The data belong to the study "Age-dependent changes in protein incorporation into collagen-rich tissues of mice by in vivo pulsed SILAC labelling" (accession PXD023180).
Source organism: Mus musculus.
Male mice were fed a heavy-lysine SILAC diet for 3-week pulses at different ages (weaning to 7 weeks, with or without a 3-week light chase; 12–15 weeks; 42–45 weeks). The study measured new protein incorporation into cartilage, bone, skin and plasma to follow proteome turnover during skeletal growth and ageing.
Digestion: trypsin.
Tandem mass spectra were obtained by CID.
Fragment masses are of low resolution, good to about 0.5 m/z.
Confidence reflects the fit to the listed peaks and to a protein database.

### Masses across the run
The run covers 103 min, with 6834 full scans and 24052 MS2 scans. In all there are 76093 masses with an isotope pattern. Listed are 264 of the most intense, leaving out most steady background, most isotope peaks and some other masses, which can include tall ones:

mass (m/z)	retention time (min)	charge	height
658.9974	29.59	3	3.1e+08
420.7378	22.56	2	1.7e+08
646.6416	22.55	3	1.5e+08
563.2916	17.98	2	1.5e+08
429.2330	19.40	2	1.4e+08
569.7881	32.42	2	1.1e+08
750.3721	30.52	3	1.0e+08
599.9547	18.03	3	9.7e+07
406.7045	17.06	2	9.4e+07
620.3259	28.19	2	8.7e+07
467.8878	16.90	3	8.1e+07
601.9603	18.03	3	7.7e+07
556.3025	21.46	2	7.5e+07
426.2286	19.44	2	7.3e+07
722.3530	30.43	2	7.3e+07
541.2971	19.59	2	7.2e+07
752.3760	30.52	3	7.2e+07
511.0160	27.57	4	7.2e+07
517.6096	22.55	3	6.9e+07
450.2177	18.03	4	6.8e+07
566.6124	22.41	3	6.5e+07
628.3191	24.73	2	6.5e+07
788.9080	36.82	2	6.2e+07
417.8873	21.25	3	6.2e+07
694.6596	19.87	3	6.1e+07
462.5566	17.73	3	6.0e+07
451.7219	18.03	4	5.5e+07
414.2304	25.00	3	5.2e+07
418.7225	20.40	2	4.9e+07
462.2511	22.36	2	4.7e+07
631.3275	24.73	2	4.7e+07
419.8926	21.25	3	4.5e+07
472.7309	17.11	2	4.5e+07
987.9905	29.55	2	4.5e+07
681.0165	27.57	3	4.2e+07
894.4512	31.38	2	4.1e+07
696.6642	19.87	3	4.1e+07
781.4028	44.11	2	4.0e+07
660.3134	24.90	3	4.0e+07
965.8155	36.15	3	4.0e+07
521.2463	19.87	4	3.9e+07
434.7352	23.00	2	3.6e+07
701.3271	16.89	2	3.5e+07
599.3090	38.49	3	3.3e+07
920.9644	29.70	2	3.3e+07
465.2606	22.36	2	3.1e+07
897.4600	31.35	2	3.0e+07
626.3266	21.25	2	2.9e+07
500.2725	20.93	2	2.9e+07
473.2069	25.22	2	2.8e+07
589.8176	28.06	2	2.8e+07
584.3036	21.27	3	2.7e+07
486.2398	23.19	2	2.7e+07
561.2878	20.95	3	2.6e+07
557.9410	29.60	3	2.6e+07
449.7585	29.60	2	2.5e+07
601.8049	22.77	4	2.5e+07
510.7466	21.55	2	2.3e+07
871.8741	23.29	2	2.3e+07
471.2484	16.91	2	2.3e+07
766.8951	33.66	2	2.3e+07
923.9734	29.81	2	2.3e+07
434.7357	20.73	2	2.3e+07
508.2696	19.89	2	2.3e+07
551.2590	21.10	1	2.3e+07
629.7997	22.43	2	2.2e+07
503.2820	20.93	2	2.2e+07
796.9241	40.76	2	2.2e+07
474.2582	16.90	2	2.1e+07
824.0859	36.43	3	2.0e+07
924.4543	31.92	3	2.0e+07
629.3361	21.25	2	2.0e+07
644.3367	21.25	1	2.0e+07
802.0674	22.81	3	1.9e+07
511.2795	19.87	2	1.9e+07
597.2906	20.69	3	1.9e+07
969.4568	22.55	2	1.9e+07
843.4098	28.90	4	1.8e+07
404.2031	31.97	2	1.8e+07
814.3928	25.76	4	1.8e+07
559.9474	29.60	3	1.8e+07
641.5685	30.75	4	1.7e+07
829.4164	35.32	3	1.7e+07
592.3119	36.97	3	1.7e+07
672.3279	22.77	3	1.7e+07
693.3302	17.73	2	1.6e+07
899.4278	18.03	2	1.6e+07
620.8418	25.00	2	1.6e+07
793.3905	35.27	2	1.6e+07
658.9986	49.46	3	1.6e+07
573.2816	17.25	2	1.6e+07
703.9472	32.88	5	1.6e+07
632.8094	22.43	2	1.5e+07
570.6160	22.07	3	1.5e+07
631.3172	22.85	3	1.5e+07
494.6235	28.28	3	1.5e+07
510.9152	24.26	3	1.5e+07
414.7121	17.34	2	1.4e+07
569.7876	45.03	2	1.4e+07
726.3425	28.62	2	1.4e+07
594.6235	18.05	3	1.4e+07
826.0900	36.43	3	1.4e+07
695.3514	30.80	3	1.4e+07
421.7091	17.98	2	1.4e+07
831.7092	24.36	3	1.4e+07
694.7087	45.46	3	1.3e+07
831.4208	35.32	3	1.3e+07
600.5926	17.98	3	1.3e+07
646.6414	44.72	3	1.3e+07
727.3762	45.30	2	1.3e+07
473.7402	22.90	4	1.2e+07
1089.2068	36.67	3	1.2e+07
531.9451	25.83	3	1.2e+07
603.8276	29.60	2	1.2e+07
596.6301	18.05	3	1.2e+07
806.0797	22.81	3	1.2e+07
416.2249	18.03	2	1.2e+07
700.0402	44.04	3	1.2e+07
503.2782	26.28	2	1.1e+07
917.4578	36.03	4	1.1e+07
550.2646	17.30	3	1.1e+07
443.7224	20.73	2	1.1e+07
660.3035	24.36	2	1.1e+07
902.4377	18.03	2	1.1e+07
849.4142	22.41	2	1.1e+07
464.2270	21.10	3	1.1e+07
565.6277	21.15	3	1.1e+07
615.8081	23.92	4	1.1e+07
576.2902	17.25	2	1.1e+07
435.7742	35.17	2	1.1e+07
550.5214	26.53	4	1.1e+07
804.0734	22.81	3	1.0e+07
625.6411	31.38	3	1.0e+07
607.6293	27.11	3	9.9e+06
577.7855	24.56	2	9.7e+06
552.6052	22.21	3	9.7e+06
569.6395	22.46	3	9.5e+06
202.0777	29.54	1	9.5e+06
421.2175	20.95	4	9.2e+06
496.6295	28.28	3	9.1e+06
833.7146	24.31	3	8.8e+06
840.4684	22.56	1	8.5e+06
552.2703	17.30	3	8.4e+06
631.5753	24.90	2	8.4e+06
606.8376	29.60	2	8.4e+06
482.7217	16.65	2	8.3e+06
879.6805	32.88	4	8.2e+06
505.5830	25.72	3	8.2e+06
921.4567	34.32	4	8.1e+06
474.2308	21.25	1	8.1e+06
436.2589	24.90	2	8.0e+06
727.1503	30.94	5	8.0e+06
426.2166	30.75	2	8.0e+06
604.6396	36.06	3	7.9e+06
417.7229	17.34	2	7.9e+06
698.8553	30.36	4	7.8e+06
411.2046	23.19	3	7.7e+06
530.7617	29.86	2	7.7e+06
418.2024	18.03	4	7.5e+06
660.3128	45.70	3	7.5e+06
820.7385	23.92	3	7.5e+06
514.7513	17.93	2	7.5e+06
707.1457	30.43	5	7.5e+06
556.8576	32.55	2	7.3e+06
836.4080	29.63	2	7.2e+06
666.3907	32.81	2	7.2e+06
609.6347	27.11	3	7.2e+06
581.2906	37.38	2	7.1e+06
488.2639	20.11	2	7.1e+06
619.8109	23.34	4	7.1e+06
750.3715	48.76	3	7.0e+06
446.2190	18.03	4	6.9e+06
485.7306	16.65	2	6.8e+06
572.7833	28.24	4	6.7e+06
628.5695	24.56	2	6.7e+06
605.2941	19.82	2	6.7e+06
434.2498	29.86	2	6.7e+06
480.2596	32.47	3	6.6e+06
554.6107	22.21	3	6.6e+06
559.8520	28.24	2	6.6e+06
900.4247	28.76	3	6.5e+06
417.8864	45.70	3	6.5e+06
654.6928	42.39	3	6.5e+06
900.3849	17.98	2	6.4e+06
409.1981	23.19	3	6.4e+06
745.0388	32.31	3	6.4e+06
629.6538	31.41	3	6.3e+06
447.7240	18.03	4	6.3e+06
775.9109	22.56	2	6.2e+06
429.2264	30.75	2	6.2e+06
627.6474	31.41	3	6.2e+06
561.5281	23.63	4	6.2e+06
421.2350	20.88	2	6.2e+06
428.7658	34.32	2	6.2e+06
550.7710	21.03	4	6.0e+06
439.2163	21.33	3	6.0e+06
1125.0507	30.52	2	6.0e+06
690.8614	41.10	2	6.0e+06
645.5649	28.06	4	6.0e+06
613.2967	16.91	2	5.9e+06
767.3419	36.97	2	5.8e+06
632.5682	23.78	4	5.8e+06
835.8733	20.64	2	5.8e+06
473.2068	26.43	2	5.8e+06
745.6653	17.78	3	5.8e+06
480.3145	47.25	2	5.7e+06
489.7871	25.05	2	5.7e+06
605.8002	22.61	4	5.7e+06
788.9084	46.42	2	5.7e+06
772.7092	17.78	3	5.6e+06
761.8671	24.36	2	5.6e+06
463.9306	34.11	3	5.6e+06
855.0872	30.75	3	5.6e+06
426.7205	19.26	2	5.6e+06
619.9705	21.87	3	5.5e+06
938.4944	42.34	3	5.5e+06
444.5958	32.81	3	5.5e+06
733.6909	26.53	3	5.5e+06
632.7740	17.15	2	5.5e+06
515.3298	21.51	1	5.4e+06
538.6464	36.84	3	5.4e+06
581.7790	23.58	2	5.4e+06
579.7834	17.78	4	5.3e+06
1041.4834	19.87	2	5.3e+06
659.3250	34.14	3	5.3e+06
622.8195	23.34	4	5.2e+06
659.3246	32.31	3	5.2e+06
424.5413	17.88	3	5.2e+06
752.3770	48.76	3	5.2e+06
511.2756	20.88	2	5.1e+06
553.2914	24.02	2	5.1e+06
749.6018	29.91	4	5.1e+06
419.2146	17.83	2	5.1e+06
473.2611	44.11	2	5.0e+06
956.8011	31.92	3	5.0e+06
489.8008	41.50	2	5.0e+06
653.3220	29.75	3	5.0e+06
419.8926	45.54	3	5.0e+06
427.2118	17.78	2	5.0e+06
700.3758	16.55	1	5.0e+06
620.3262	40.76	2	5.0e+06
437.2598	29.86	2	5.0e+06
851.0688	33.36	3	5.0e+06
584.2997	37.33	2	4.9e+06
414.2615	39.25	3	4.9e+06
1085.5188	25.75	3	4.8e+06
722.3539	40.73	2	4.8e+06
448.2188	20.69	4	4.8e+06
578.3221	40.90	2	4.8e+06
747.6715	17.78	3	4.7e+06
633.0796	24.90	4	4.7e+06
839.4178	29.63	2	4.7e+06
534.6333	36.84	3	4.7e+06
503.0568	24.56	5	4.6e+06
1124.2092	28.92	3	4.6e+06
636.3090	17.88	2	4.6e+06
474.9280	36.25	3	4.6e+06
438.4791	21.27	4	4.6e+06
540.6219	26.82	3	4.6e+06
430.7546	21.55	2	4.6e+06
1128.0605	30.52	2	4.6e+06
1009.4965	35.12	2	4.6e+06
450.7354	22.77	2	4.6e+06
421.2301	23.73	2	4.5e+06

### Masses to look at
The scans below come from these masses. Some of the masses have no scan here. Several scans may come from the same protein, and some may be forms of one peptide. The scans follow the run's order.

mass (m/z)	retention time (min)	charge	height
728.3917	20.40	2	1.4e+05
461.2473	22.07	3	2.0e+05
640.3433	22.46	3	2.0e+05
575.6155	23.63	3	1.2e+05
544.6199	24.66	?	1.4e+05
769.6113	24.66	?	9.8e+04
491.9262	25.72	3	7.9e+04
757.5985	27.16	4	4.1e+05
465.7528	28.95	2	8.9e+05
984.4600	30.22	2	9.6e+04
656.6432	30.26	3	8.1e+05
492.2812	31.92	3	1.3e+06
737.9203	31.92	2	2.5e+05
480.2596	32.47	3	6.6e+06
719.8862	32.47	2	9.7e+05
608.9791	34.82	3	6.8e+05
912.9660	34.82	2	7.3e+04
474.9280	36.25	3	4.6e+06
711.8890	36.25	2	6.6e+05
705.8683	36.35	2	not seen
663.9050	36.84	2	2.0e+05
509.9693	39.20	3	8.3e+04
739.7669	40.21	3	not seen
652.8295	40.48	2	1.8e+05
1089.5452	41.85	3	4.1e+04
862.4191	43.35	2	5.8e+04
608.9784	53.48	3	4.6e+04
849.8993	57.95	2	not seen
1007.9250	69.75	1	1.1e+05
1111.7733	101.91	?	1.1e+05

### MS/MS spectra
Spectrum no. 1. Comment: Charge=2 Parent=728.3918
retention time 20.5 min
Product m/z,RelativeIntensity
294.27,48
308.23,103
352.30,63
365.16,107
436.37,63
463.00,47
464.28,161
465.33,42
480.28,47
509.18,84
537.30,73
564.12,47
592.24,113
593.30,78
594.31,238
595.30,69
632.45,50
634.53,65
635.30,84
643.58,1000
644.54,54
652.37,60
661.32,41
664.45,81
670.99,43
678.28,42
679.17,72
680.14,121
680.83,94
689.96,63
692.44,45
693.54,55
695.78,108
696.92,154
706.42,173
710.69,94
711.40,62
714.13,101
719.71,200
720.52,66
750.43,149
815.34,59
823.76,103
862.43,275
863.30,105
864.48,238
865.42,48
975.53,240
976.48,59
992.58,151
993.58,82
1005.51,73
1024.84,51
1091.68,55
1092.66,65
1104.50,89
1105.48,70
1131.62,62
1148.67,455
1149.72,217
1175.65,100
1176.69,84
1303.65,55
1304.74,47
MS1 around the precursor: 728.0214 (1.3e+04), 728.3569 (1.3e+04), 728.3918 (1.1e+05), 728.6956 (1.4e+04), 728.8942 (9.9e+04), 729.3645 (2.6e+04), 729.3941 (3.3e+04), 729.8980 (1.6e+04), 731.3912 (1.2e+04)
Potential peptides:
* VAHGVQNGVNQAQK[+6.0201] | 99%
From: Suprabasin (Sbsn, Q8CIT9)
Annotation:
b3	308.23
y3	352.30
b4	365.16
a5	436.37
b5	464.28
b5 M+1	465.33
y4	480.28
b6	592.24
y5	594.31
y5 M+1	595.30
y12^2	643.58
y6	693.54
b7	706.42
parent-18^2	719.71
y7	750.43
b9	862.43
b9 M+1	863.30
y8	864.48
y8 M+1	865.42
y9-17	975.53
b10	976.48
y9	992.58
y9 M+1	993.58
y10	1091.68
b11	1104.50
b11 M+1	1105.48
y11-17	1131.62
y11	1148.67
y11 M+1	1149.72
b12	1175.65
b12 M+1	1176.69
b13	1303.65
b13 M+1	1304.74

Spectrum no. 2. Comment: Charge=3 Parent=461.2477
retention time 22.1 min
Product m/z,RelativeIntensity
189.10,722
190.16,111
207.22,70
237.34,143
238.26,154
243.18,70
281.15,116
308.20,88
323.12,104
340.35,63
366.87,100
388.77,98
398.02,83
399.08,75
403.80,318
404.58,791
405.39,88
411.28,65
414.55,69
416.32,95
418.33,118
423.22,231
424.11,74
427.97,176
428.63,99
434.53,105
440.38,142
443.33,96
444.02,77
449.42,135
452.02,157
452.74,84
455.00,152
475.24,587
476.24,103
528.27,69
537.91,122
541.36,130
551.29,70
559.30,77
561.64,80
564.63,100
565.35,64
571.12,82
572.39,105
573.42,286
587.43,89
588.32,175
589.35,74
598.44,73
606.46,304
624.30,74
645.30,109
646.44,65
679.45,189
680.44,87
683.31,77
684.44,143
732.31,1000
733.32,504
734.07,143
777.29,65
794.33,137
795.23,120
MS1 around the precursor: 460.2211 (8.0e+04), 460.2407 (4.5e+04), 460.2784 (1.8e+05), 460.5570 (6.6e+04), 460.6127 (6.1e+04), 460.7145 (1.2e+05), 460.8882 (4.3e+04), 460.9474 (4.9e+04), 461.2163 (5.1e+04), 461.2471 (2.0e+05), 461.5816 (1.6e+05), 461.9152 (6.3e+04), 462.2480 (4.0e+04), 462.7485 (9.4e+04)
Potential peptides:
* VAHDINSGIGHAGK[+6.0201] | 99%
From: a variant or close relative of Suprabasin (Sbsn, Q8CIT9)
Annotation:
y5^2	238.26
y3	281.15
b3	308.20
y7^2	323.12
y8^2	366.87
b8-18^2	388.77
y12^3	404.58
y4	418.33
b4	423.22
b4 M+1	424.11
y5	475.24
y5 M+1	476.24
y11^2	537.91
b11^2	551.29
y6	588.32
y6 M+1	589.35
y12^2	606.46
y7	645.30
y8	732.31
y8 M+1	733.32
b8-17	777.29
b8	794.33

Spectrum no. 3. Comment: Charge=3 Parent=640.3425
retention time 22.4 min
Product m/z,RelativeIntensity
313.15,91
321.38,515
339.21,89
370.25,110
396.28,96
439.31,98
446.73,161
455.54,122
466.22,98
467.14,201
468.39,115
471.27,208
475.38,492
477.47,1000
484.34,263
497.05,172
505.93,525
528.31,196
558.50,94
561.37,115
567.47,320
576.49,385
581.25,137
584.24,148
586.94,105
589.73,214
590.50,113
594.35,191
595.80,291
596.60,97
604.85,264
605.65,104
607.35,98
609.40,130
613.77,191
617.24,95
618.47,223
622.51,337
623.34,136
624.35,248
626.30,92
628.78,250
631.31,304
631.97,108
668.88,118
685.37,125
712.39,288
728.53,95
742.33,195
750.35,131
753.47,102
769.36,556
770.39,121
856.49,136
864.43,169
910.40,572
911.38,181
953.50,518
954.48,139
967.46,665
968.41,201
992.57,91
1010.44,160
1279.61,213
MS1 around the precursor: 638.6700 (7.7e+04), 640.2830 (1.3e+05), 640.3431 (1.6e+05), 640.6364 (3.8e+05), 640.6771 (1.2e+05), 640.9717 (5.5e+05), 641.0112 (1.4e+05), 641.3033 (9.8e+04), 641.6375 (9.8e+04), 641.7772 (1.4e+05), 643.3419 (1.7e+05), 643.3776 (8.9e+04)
Relative to scan 1, the neutral mass is about 463.24 Da heavier. Shared peaks include scan 1's y5, y7, y8 and y9.
Potential peptides:
* EAEK[+6.0201]VAHGVQNGVNQAQK[+6.0201] | 70%
From: Suprabasin (Sbsn, Q8CIT9), if the peptide is right
Annotation:
y9^2	497.05
b10^2	528.31
b11-18^2 or y5-18	576.49
y5	594.35
b12-18^2	604.85
b12^2	613.77
b6-17	617.24
y14^2	728.53
y7	750.35
b7-18	753.47
y8	864.43
y9	992.57

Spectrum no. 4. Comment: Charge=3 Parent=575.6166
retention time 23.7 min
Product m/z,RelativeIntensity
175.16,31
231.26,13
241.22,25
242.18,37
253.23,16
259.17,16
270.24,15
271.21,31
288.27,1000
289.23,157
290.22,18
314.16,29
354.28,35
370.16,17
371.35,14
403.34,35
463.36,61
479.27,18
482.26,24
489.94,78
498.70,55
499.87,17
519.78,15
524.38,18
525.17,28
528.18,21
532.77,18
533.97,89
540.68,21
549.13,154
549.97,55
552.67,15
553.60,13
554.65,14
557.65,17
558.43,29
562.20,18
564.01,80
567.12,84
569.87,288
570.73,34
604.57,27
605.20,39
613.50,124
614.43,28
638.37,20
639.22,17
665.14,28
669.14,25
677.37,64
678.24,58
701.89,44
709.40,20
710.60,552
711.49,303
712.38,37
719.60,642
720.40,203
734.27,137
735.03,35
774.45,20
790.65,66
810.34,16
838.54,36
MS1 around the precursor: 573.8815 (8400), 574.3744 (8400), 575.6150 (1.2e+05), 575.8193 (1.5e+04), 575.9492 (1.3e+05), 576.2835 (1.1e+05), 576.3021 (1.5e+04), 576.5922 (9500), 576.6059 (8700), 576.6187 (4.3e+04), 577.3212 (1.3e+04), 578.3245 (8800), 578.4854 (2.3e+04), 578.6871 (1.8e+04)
Potential peptides:
* EELQQTAGRHGDDLR | 99%
From: Keratin, type II cytoskeletal 5 (Krt5, Q922U2) (or a close relative)
Annotation:
y1	175.16
y2-17	271.21
y2	288.27
y8^2	463.36
b4-18	482.26
y10^2	549.13
parent-18^3	569.87
y11^2	613.50
y12^2	677.37
b13-18^2	710.60
b13^2	719.60
y13^2	734.27

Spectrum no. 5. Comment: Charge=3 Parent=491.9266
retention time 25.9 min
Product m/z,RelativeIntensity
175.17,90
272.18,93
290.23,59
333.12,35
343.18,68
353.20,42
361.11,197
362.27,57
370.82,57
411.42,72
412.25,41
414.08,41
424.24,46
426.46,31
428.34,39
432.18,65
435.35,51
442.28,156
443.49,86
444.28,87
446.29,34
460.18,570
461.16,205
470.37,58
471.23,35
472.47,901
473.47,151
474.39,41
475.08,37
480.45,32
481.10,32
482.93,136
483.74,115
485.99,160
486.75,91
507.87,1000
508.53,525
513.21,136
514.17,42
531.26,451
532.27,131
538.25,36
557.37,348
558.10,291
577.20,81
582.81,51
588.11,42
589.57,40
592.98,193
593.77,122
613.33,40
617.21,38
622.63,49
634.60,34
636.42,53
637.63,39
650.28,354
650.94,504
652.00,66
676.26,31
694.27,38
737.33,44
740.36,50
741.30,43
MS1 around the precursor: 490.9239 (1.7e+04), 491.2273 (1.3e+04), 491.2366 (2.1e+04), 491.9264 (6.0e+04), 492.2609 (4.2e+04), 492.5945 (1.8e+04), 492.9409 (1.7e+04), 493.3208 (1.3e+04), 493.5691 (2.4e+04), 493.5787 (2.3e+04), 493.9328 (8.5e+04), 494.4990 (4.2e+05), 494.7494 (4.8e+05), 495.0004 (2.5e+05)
Potential peptides:
* SSDAVAGPASSLKQR | 99%
From: Collagen alpha-3(VI) chain (Col6a3, E9PWQ3)
Annotation:
y1	175.17
b3-18	272.18
b4	361.11
b4 M+1	362.27
b5-18	442.28
b5	460.18
b5 M+1	461.16
y9^2	472.47
parent-18^3	485.99
y10^2	507.87
b6-18	513.21
b6-18 M+1	514.17
b6	531.26
b6 M+1	532.27
y11^2	557.37
y12^2	592.98
y13^2 or b14^2	650.28

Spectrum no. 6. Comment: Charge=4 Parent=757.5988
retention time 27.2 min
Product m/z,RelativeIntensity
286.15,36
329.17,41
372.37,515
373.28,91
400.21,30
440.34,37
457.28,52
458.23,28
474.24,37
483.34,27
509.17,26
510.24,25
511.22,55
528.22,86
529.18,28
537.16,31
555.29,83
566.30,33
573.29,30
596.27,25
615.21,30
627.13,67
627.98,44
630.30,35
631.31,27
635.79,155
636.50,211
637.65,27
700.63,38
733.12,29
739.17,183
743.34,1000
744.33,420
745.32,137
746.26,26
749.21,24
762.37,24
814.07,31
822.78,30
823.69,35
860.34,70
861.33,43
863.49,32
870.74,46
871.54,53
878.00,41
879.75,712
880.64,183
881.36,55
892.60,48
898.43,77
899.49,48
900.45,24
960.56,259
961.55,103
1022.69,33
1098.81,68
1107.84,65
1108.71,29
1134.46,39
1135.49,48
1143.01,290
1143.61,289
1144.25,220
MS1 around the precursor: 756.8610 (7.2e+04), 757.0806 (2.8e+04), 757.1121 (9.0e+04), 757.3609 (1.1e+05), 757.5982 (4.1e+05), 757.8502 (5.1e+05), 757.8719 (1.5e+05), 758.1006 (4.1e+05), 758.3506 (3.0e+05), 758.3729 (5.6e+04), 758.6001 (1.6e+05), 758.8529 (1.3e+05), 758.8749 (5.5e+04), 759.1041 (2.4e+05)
Potential peptides: unassigned

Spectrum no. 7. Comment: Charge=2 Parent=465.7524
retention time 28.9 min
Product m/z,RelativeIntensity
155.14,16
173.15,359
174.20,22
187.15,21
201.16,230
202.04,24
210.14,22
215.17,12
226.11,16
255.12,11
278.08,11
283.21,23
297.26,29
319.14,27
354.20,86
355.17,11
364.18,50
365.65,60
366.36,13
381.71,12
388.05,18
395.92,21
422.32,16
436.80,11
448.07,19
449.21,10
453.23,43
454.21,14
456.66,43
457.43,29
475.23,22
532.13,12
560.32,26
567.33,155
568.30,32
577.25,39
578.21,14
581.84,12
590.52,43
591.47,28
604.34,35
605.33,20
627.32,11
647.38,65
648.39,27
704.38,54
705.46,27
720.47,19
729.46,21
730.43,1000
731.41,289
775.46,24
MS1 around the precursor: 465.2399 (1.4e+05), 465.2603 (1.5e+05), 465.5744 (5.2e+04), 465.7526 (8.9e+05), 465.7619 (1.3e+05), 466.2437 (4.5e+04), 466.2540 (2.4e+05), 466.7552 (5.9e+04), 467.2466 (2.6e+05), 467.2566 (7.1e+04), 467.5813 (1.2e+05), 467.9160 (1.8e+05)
Potential peptides:
* SLYNVGGSK[+6.0201] | 99%
From: Keratin, type II cytoskeletal 5 (Krt5, Q922U2) (or a close relative)
Annotation:
a2	173.15
b2	201.16
y3	297.26
y4	354.20
y4 M+1	355.17
b3	364.18
y7^2	365.65
y5	453.23
y5 M+1	454.21
b5-17	560.32
y6	567.33
y6 M+1	568.30
b5	577.25
b5 M+1	578.21
y7	730.43
y7 M+1	731.41

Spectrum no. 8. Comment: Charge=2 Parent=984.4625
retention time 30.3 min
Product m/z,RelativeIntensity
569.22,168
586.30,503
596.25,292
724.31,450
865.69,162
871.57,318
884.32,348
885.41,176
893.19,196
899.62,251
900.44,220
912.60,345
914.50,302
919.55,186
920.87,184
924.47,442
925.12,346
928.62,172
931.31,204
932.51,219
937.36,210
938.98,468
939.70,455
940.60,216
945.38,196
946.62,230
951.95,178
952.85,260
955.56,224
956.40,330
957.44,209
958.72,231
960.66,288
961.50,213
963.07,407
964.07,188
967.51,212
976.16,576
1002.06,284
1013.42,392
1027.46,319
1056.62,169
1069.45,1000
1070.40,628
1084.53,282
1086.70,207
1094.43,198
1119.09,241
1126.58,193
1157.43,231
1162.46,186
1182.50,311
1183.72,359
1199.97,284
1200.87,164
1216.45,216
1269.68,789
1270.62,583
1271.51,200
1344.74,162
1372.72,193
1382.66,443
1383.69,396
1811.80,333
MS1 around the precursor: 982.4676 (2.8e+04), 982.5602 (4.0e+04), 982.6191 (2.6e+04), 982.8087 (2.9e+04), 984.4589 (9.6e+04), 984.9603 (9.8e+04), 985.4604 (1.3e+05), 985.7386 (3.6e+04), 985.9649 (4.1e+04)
Potential peptides:
* SGGGGGGRISLGGAC[+57.0215]GAGGYGSR | 99%
From: Keratin, type II cytoskeletal 5 (Krt5, Q922U2) (or a close relative)
Annotation:
b8-17	569.22
b8	586.30
y6	596.25
y8	724.31
y9	884.32
y9 M+1	885.41
y21^2	912.60
y10-18	937.36
b12	956.40
b12 M+1	957.44
b13	1013.42
y12	1069.45
y12 M+1	1070.40
b14	1084.53
y13	1182.50
y14	1269.68
y14 M+1	1270.62
b17	1372.72
y15	1382.66
y15 M+1	1383.69

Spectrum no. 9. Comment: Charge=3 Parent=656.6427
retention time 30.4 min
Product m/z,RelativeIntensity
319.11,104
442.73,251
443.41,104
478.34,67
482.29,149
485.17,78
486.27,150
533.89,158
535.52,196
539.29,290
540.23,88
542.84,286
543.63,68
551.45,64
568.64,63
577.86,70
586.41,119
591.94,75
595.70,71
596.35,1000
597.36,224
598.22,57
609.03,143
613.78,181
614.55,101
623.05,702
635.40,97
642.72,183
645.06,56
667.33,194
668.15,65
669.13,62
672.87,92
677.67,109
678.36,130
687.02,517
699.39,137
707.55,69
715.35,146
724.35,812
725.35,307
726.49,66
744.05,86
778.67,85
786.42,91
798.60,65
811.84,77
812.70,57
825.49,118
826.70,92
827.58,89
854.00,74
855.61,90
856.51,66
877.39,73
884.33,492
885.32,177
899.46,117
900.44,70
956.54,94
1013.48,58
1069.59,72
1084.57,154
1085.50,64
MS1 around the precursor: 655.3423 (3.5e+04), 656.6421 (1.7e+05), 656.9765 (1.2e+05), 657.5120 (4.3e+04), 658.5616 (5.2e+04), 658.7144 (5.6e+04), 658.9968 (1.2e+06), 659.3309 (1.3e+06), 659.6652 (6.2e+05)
Same neutral mass as scan 8, in a different charge state and at about the same time. Recurring here: scan 8's b8, b12, b13, b14, y6, y8, y9 and y12.
Potential peptides:
* SGGGGGGRISLGGAC[+57.0215]GAGGYGSR | 99%
From: Keratin, type II cytoskeletal 5 (Krt5, Q922U2) (or a close relative)
Annotation:
y3	319.11
y9^2	442.73
y10^2	478.34
y4	482.29
b14-18^2	533.89
y12^2	535.52
y5	539.29
y5 M+1	540.23
b14^2	542.84
b8	586.41
y13^2	591.94
y6	596.35
y6 M+1	597.36
b15-18^2	613.78
b15^2	623.05
y14^2	635.40
y7	667.33
y7 M+1	668.15
b17^2	687.02
b9	699.39
b18^2	715.35
y8	724.35
y8 M+1	725.35
b19^2	744.05
b10	786.42
y17^2	798.60
b20^2	825.49
b21^2	854.00
y19^2	855.61
y9	884.33
y9 M+1	885.32
b11	899.46
b11 M+1	900.44
b12	956.54
b13	1013.48
y12	1069.59
b14	1084.57
b14 M+1	1085.50

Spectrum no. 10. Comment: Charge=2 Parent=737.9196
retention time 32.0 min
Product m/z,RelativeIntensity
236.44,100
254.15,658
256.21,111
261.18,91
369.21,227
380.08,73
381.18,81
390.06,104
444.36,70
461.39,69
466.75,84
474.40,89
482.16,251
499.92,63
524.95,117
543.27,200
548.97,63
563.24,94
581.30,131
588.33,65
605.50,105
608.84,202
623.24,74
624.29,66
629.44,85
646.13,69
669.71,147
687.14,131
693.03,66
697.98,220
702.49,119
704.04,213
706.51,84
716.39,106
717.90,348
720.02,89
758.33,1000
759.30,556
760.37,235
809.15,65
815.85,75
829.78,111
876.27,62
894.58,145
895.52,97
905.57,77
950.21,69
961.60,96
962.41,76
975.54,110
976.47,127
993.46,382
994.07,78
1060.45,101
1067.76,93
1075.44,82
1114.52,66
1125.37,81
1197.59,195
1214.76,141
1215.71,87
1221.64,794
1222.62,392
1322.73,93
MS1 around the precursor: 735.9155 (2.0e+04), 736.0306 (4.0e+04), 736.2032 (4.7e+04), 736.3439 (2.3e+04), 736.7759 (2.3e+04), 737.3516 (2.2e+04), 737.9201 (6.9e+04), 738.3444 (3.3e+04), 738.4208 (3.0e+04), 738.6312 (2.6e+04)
Potential peptides:
* FLEQQNK[+6.0201]VLDTK[+6.0201] | 99%
From: Keratin, type II cytoskeletal 5 (Krt5, Q922U2) (or a close relative)
Annotation:
y2	254.15
b2	261.18
y3	369.21
b3	390.06
y4	482.16
y9^2	543.27
y5	581.30
b5-17	629.44
b5	646.13
b7-18	876.27
b7	894.58
b7 M+1	895.52
b8-18	975.54
b8-17	976.47
b8	993.46
y10-17	1197.59
y10	1214.76
y10 M+1	1215.71
b10	1221.64
b10 M+1	1222.62
b11	1322.73

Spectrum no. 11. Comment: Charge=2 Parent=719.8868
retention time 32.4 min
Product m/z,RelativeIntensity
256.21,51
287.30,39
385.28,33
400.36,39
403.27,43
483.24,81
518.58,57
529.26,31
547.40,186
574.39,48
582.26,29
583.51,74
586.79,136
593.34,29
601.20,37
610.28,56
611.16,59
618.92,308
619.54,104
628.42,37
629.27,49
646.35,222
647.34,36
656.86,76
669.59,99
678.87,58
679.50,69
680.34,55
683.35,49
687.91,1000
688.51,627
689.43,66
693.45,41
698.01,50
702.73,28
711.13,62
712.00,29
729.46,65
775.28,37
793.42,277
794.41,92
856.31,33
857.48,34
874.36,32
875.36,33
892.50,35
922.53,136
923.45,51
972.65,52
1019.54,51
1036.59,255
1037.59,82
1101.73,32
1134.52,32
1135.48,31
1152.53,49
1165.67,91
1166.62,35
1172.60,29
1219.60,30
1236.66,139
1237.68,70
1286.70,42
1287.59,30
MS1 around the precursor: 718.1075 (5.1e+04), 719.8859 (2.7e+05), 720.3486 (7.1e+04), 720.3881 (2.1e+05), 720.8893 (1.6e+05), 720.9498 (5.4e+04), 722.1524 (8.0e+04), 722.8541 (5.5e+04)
Potential peptides:
* TTAENEFVM[+15.9949]LK[+6.0201]K[+6.0201] | 99%
From: Keratin, type II cytoskeletal 5 (Krt5, Q922U2) (or a close relative)
Annotation:
b3-18	256.21
y2	287.30
b4-18	385.28
y3	400.36
b4	403.27
y4-18	529.26
y4	547.40
y10^2	618.92
y5-18	628.42
b6-17	629.27
y5 or b6	646.35
y11^2	669.59
b7-18	775.28
y6 or b7	793.42
b8-18	874.36
b8-17	875.36
b8	892.50
y7	922.53
y7 M+1	923.45
y8-17	1019.54
y8	1036.59
y8 M+1	1037.59
b10-18	1134.52
b10	1152.53
y9	1165.67
y9 M+1	1166.62
y10-17	1219.60
y10	1236.66
y10 M+1	1237.68
b11	1286.70
b11 M+1	1287.59

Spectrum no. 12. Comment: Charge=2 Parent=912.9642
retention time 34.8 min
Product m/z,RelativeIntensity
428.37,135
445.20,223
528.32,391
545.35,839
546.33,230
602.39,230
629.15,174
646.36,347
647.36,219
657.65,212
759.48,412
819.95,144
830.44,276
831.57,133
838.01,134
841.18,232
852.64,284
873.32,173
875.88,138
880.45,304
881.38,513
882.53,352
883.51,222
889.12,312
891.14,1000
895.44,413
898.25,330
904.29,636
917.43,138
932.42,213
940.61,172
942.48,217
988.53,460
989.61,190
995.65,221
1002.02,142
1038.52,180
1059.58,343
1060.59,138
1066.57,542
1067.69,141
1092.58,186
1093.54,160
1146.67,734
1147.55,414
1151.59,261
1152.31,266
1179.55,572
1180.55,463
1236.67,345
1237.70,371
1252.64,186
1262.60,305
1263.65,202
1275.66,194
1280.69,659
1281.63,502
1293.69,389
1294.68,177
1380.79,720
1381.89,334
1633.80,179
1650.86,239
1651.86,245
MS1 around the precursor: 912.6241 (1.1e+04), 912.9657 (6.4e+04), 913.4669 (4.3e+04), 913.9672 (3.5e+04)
Potential peptides:
* SGGSRSFSAASAITPSVSR | 99%
From: Keratin, type II cytoskeletal 5 (Krt5, Q922U2) (or a close relative)
Annotation:
b5-17	428.37
b5	445.20
y5-17	528.32
y5	545.35
y5 M+1	546.33
y6	646.36
y7	759.48
y8	830.44
y8 M+1	831.57
y17^2	841.18
parent-18^2	904.29
y9	917.43
y10	988.53
y10 M+1	989.61
a12	1038.52
y11	1059.58
y11 M+1	1060.59
b12	1066.57
b12 M+1	1067.69
y12	1146.67
y12 M+1	1147.55
a13	1151.59
b13	1179.55
b13 M+1	1180.55
a14	1252.64
b14-18	1262.60
y13-18	1275.66
b14	1280.69
b14 M+1	1281.63
y13	1293.69
y13 M+1	1294.68
y14	1380.79
y14 M+1	1381.89
b18-17	1633.80
b18	1650.86
b18 M+1	1651.86

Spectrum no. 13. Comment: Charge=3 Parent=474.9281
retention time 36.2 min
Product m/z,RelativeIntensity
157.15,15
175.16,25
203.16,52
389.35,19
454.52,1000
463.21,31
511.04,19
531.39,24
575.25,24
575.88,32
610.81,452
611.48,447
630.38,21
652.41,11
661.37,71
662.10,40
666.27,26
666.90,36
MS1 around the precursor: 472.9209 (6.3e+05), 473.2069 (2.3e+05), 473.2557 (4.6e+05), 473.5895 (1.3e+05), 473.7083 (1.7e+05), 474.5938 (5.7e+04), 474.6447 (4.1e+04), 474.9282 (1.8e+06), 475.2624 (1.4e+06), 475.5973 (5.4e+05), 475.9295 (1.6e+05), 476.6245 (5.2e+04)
Compared with scan 11, the neutral mass is about 16.00 Da lighter. Moved by the same mass, divided by the ion's charge: that scan's y4 to 531.39, y10^2 to 610.81, y11^2 to 661.37.
Potential peptides:
* TTAENEFVMLK[+6.0201]K[+6.0201] | 99%
From: Keratin, type II cytoskeletal 5 (Krt5, Q922U2) (or a close relative)
Annotation:
a2	175.16
b2	203.16
y4	531.39
y9^2	575.25
y10^2	610.81
y5	630.38
y11^2	661.37

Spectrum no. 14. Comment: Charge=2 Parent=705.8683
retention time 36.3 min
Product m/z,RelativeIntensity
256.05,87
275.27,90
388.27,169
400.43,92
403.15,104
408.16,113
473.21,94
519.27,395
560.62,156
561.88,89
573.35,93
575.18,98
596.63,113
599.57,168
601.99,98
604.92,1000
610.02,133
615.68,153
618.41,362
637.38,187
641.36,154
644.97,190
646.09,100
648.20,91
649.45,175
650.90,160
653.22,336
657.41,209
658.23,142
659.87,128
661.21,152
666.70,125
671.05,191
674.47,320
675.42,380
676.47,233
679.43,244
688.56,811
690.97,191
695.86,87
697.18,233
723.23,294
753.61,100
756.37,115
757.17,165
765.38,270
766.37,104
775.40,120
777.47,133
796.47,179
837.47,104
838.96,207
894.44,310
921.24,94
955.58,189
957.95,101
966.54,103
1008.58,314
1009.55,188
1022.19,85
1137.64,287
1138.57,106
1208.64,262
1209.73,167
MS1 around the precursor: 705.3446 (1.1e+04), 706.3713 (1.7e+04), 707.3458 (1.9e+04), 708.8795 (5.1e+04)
Relative to scan 13, the neutral mass is about 12.04 Da lighter. Shifted by that mass, divided by the ion's charge: that scan's y4 to 519.27, y5 to 618.41, y10^2 to 604.92.
Potential peptides:
* TTAENEFVMLKK | 99%
From: Keratin, type II cytoskeletal 5 (Krt5, Q922U2) (or a close relative)
Annotation:
b3-18	256.05
y2	275.27
y3	388.27
b4	403.15
y4	519.27
y10^2	604.92
y5	618.41
y6	765.38
y6 M+1	766.37
b7-18	775.40
y7	894.44
y8	1008.58
y8 M+1	1009.55
y9	1137.64
y9 M+1	1138.57
y10	1208.64
y10 M+1	1209.73

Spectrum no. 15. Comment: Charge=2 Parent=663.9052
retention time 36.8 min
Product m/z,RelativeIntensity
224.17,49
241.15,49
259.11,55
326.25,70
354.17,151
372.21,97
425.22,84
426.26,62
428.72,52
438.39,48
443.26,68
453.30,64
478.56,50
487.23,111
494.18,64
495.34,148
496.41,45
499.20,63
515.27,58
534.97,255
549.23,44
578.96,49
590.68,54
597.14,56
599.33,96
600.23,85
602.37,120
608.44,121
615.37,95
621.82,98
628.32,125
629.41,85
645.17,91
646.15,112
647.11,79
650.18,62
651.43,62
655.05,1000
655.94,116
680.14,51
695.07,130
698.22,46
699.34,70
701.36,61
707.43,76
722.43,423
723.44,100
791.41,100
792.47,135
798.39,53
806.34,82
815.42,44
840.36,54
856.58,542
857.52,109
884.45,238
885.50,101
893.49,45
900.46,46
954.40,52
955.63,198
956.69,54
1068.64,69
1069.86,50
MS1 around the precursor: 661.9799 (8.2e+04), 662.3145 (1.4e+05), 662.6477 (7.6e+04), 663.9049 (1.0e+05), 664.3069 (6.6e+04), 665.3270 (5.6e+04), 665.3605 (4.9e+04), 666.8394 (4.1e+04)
Potential peptides:
* EELVK[+6.0201]NLGTIAK[+6.0201] | 99%
From: Endoplasmin (Hsp90b1, P08113)
Annotation:
y2	224.17
b2-18	241.15
b2	259.11
b3-18	354.17
b3	372.21
y4	438.39
a4	443.26
b4-18	453.30
y5	495.34
y5 M+1	496.41
y10^2	534.97
y11^2	599.33
y6	608.44
parent-18^2	655.05
b6-18	701.36
y7	722.43
y7 M+1	723.44
b7-17	815.42
y8	856.58
y8 M+1	857.52
y9	955.63
y9 M+1	956.69
y10	1068.64

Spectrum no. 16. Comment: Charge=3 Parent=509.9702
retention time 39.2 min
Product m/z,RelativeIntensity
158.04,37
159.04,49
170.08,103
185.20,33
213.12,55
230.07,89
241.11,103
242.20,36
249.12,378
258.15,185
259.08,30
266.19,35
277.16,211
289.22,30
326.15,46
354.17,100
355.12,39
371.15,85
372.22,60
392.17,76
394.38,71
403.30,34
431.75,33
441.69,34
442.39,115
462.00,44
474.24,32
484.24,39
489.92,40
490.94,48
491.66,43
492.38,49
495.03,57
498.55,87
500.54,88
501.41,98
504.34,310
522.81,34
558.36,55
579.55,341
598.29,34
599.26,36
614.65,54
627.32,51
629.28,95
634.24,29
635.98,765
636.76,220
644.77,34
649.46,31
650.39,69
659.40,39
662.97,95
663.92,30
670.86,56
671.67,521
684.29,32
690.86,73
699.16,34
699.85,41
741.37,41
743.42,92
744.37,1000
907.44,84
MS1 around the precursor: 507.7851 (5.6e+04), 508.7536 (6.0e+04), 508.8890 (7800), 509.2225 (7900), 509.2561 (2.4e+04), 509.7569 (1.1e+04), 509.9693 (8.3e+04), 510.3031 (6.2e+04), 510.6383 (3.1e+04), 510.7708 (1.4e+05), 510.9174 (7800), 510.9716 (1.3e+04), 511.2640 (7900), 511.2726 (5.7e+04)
Potential peptides:
* WALLQEQGTK[+6.0201]TIK[+6.0201] | 99%
From: Keratin, type II cytoskeletal 5 (Krt5, Q922U2) (or a close relative)
Annotation:
a2	230.07
y2-17	249.12
b2	258.15
y2	266.19
b3 or b6^2	371.15
y7^2	394.38
b4	484.24
y4	501.41
parent-18^3	504.34
y9^2	522.81
y10^2	579.55
y11^2	635.98
y6	659.40
y12^2	671.67
b6	741.37

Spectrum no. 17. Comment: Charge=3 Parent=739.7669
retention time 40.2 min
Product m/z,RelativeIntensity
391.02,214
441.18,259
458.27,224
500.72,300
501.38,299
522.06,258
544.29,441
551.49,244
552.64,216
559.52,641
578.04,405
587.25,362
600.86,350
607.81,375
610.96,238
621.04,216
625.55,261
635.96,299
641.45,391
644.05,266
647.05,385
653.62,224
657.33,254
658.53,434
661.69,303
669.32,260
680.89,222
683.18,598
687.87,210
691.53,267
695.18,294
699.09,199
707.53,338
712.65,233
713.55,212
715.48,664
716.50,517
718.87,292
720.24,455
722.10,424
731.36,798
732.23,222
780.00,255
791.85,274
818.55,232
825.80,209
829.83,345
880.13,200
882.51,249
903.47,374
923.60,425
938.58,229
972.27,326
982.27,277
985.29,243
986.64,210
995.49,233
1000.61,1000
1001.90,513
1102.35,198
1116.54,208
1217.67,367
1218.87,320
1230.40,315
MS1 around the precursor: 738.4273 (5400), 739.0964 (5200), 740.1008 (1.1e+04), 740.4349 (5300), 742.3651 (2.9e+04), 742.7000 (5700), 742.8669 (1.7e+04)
Potential peptides:
* EELSSLK[+6.0201]PILTPSTGAGVGSK[+6.0201]K[+6.0201] | 90%
From: Collagen alpha-3(VI) chain (Col6a3, E9PWQ3)
Annotation:
b4-18	441.18
y11^2	500.72
y12^2	551.49
y6 or y18^3	587.25
y13^2	607.81
y8	715.48
y16^2	780.00
y18^2	880.13
y10	903.47
y19^2	923.60
b9-17	986.64
y11	1000.61
b10	1116.54
b11	1217.67
b11 M+1	1218.87

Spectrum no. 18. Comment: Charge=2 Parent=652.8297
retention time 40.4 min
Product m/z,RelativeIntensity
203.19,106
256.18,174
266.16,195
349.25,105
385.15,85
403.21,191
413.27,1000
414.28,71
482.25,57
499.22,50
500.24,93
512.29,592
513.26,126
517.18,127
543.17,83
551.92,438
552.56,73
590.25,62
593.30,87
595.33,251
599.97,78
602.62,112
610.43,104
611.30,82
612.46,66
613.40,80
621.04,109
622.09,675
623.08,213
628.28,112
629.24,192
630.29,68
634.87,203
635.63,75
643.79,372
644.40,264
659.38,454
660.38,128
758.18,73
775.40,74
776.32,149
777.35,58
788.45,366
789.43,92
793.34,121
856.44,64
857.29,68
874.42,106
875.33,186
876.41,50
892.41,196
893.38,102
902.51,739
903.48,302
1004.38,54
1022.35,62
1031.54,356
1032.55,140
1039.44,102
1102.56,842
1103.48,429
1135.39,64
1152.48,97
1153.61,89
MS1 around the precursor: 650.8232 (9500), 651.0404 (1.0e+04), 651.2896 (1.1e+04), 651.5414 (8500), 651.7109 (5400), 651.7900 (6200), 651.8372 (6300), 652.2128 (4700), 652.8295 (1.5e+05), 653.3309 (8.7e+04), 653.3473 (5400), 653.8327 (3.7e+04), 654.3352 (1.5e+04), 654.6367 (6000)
Against scan 11, the neutral mass is about 134.11 Da lighter. Recurring here: scan 11's b4, b8 and b10. Shifted by that mass: that scan's y3 to 266.16 (y2 here), y4 to 413.27 (y3 here), y7 to 788.45 (y6 here), y8 to 902.51 (y7 here), y9 to 1031.54 (y8 here).
Potential peptides:
* TTAENEFVM[+15.9949]LK[+6.0201] | 99%
From: Keratin, type II cytoskeletal 5 (Krt5, Q922U2) (or a close relative)
Annotation:
b2	203.19
b3-18	256.18
y2	266.16
b4-18	385.15
b4	403.21
y3	413.27
y3 M+1	414.28
b5-18	499.22
b5-17	500.24
y4	512.29
y4 M+1	513.26
b5	517.18
y9^2	551.92
b6-18	628.28
b6-17	629.24
b6-17 M+1	630.29
parent-18^2	643.79
y5	659.38
y5 M+1	660.38
b7-18	775.40
b7-17	776.32
b7-17 M+1	777.35
y6	788.45
y6 M+1	789.43
b7	793.34
b8-18	874.42
b8-17	875.33
b8-17 M+1	876.41
b8	892.41
b8 M+1	893.38
y7	902.51
y7 M+1	903.48
b9-17	1022.35
y8	1031.54
y8 M+1	1032.55
b9	1039.44
y9	1102.56
y9 M+1	1103.48
b10-17	1135.39
b10	1152.48

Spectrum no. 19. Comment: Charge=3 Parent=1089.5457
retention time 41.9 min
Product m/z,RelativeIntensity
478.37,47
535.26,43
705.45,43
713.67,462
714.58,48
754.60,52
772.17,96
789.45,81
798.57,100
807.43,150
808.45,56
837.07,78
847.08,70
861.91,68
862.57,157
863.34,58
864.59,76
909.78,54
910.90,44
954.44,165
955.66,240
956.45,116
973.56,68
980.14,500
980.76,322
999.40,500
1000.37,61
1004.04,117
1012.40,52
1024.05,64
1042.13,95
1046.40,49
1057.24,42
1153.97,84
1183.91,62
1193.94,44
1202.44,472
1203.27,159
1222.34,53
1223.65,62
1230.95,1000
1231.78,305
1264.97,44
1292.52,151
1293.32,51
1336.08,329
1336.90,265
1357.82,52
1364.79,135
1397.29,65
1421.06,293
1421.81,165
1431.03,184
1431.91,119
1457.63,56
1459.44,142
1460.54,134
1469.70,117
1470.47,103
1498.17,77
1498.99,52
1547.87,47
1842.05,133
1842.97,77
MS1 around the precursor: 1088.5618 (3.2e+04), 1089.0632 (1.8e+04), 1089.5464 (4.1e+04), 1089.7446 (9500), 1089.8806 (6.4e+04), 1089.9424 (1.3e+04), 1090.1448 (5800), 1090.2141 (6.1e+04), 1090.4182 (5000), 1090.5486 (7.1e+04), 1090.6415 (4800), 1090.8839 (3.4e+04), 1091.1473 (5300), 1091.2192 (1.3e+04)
Potential peptides:
* GSQGPP[+15.9949]GPIGPP[+15.9949]GLIGEQGIP[+15.9949]GPRGGGGTAGAP[+15.9949]GER | 35%
From: Collagen alpha-3(VI) chain (Col6a3, E9PWQ3), if the peptide is right
Annotation:
y16^2	713.67
b9-18 or y18-18^2	789.45
y18^2	798.57
b9	807.43
b9 M+1	808.45
y19^2	862.57
b10	864.59
y21^2	955.66
y32^3	980.14
y22^2	1012.40
y25^2	1153.97
y26^2	1202.44
y27^2	1230.95
y29^2	1336.08
b15	1357.82
b32^2	1397.29
y31^2	1421.06
y32^2	1469.70
b20	1842.05
b20 M+1	1842.97

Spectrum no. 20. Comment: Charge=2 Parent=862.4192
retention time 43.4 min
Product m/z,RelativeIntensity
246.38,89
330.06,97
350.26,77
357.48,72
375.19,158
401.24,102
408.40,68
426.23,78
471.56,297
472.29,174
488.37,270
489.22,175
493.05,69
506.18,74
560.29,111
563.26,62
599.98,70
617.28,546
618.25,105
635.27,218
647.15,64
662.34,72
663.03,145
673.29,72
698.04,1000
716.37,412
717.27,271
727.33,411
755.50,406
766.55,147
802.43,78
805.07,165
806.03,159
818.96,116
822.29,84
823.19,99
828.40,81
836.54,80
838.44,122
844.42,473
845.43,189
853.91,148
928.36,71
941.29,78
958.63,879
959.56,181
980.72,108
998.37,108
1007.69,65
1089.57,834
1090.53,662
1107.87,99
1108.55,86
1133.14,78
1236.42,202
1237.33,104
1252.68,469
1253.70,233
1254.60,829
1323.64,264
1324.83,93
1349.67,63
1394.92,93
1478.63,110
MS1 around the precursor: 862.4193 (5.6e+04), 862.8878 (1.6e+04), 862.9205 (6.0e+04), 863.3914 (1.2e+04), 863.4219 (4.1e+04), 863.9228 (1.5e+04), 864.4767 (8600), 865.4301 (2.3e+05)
Potential peptides:
* DVDAAYMNKVELEAR | 99%
From: Keratin, type II cytoskeletal 5 (Krt5, Q922U2) (or a close relative)
Annotation:
b3	330.06
y3	375.19
b4	401.24
b5	472.29
y4	488.37
y5	617.28
y5 M+1	618.25
b6	635.27
y11^2	662.34
y12^2	698.04
y6	716.37
y13^2	755.50
y14^2	805.07
y7	844.42
y7 M+1	845.43
y8	958.63
y8 M+1	959.56
y9	1089.57
y9 M+1	1090.53
b11	1236.42
b11 M+1	1237.33
y10	1252.68
y10 M+1	1253.70
y11	1323.64
y11 M+1	1324.83
b12	1349.67
b13	1478.63

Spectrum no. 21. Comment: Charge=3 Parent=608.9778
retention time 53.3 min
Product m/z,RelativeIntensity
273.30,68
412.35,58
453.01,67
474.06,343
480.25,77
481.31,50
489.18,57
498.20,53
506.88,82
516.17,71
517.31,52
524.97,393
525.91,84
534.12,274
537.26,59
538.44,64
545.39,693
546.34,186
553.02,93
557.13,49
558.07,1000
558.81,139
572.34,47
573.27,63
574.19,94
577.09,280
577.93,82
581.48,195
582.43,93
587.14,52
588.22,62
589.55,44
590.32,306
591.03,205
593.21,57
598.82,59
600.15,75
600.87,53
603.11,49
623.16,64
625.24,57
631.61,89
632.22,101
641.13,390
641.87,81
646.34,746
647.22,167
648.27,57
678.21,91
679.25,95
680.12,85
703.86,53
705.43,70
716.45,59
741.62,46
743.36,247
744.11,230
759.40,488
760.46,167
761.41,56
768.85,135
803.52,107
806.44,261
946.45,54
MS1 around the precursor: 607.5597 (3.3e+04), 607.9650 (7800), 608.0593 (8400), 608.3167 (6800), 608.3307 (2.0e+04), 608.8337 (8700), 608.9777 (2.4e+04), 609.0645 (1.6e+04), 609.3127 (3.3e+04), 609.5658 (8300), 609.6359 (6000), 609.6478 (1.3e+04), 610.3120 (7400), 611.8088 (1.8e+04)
The same neutral mass as scan 12, at another charge, but 18 min later. Shared peaks include that scan's y5, y6 and y7.
Potential peptides:
* SGGSRSFSAASAITPSVSR | 90%
From: Keratin, type II cytoskeletal 5 (Krt5, Q922U2) (or a close relative)
Annotation:
b11^2	498.20
b12-18^2	524.97
b12^2	534.12
y5	545.39
y5 M+1	546.34
y12^2 or y18-18^3	574.19
b13-18^2	581.48
b13^2	590.32
b14^2	641.13
y6	646.34
b7	679.25
y7	759.40
y7 M+1	760.46
y15^2	768.85
y16-18^2	803.52

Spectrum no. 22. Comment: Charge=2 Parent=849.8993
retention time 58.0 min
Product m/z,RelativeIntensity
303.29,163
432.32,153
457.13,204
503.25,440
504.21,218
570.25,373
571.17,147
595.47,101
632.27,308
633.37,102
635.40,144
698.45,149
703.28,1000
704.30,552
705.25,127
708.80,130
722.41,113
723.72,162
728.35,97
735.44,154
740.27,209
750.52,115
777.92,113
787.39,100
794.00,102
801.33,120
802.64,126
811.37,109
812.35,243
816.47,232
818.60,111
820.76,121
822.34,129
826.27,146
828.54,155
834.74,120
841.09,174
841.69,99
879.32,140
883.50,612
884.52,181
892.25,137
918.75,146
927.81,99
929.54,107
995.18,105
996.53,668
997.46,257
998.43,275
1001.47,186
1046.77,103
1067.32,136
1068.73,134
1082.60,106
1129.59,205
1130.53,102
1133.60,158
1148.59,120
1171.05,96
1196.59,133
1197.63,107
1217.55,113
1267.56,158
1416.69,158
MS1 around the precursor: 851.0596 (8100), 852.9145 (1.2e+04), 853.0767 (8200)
Potential peptides:
* [-17.0265]-QC[+57.0215]ANLQNAIAEAEQR | 99%
From: Keratin, type II cytoskeletal 5 (Krt5, Q922U2) (or a close relative)
Annotation:
y2	303.29
y3	432.32
b4	457.13
y4	503.25
b5	570.25
b5 M+1	571.17
y5	632.27
y5 M+1	633.37
b6	698.45
y6	703.28
y6 M+1	704.30
b7	812.35
y7	816.47
parent-18^2	841.09
b8	883.50
b8 M+1	884.52
b9	996.53
b9 M+1	997.46
y9	1001.47
y10	1129.59
y10 M+1	1130.53
b11	1196.59
b11 M+1	1197.63
b12	1267.56

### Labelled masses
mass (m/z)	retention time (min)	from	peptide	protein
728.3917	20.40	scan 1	VAHGVQNGVNQAQK[+6.0201]	Sbsn
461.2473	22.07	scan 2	VAHDINSGIGHAGK[+6.0201]	a variant or close relative of Sbsn
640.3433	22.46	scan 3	EAEK[+6.0201]VAHGVQNGVNQAQK[+6.0201] (uncertain)	Sbsn, if the peptide is right
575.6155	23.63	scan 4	EELQQTAGRHGDDLR	Krt5 (or a close relative)
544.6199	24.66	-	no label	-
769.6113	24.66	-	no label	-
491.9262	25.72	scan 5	SSDAVAGPASSLKQR	Col6a3
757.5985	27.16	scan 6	no label	-
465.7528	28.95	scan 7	SLYNVGGSK[+6.0201]	Krt5 (or a close relative)
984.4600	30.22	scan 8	SGGGGGGRISLGGAC[+57.0215]GAGGYGSR	Krt5 (or a close relative)
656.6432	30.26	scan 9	SGGGGGGRISLGGAC[+57.0215]GAGGYGSR	Krt5 (or a close relative)
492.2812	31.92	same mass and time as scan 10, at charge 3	FLEQQNK[+6.0201]VLDTK[+6.0201]	Krt5 (or a close relative)
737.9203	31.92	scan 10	FLEQQNK[+6.0201]VLDTK[+6.0201]	Krt5 (or a close relative)
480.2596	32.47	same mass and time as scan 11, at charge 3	TTAENEFVM[+15.9949]LK[+6.0201]K[+6.0201]	Krt5 (or a close relative)
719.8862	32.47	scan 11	TTAENEFVM[+15.9949]LK[+6.0201]K[+6.0201]	Krt5 (or a close relative)
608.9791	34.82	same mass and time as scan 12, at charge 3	SGGSRSFSAASAITPSVSR	Krt5 (or a close relative)
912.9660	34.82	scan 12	SGGSRSFSAASAITPSVSR	Krt5 (or a close relative)
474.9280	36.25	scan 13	TTAENEFVMLK[+6.0201]K[+6.0201]	Krt5 (or a close relative)
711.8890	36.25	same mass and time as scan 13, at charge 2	TTAENEFVMLK[+6.0201]K[+6.0201]	Krt5 (or a close relative)
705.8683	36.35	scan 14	TTAENEFVMLKK	Krt5 (or a close relative)
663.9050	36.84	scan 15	EELVK[+6.0201]NLGTIAK[+6.0201]	Hsp90b1
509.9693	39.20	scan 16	WALLQEQGTK[+6.0201]TIK[+6.0201]	Krt5 (or a close relative)
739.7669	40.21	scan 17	EELSSLK[+6.0201]PILTPSTGAGVGSK[+6.0201]K[+6.0201]	Col6a3
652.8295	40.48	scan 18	TTAENEFVM[+15.9949]LK[+6.0201]	Krt5 (or a close relative)
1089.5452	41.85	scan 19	GSQGPP[+15.9949]GPIGPP[+15.9949]GLIGEQGIP[+15.9949]GPRGGGGTAGAP[+15.9949]GER (only a guess)	Col6a3, if the peptide is right
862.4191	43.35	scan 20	DVDAAYMNKVELEAR	Krt5 (or a close relative)
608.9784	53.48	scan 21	SGGSRSFSAASAITPSVSR	Krt5 (or a close relative)
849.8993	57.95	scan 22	[-17.0265]-QC[+57.0215]ANLQNAIAEAEQR	Krt5 (or a close relative)
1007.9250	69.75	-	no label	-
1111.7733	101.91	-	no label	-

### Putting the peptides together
- Scans 1 and 2: 2 peptides of Suprabasin (Sbsn, Q8CIT9) or of its close relatives. Scan 3 may belong here too.
- Scans 4, 7, 8, 9, 10, 11, 12, 13, 14, 16, 18, 20, 21 and 22: 10 peptides of Keratin, type II cytoskeletal 5 (Krt5, Q922U2). These scans cover residues 11-29, 38-69, 182-206, 260-286, 360-374 and 400-414 of its 580 residues. 1 of the peptides could also come from a close relative.
- Scans 5 and 17: 2 peptides of Collagen alpha-3(VI) chain (Col6a3, E9PWQ3). These scans cover residues 951-965 and 1208-1229 of its 3284 residues. Scan 19 may belong here too.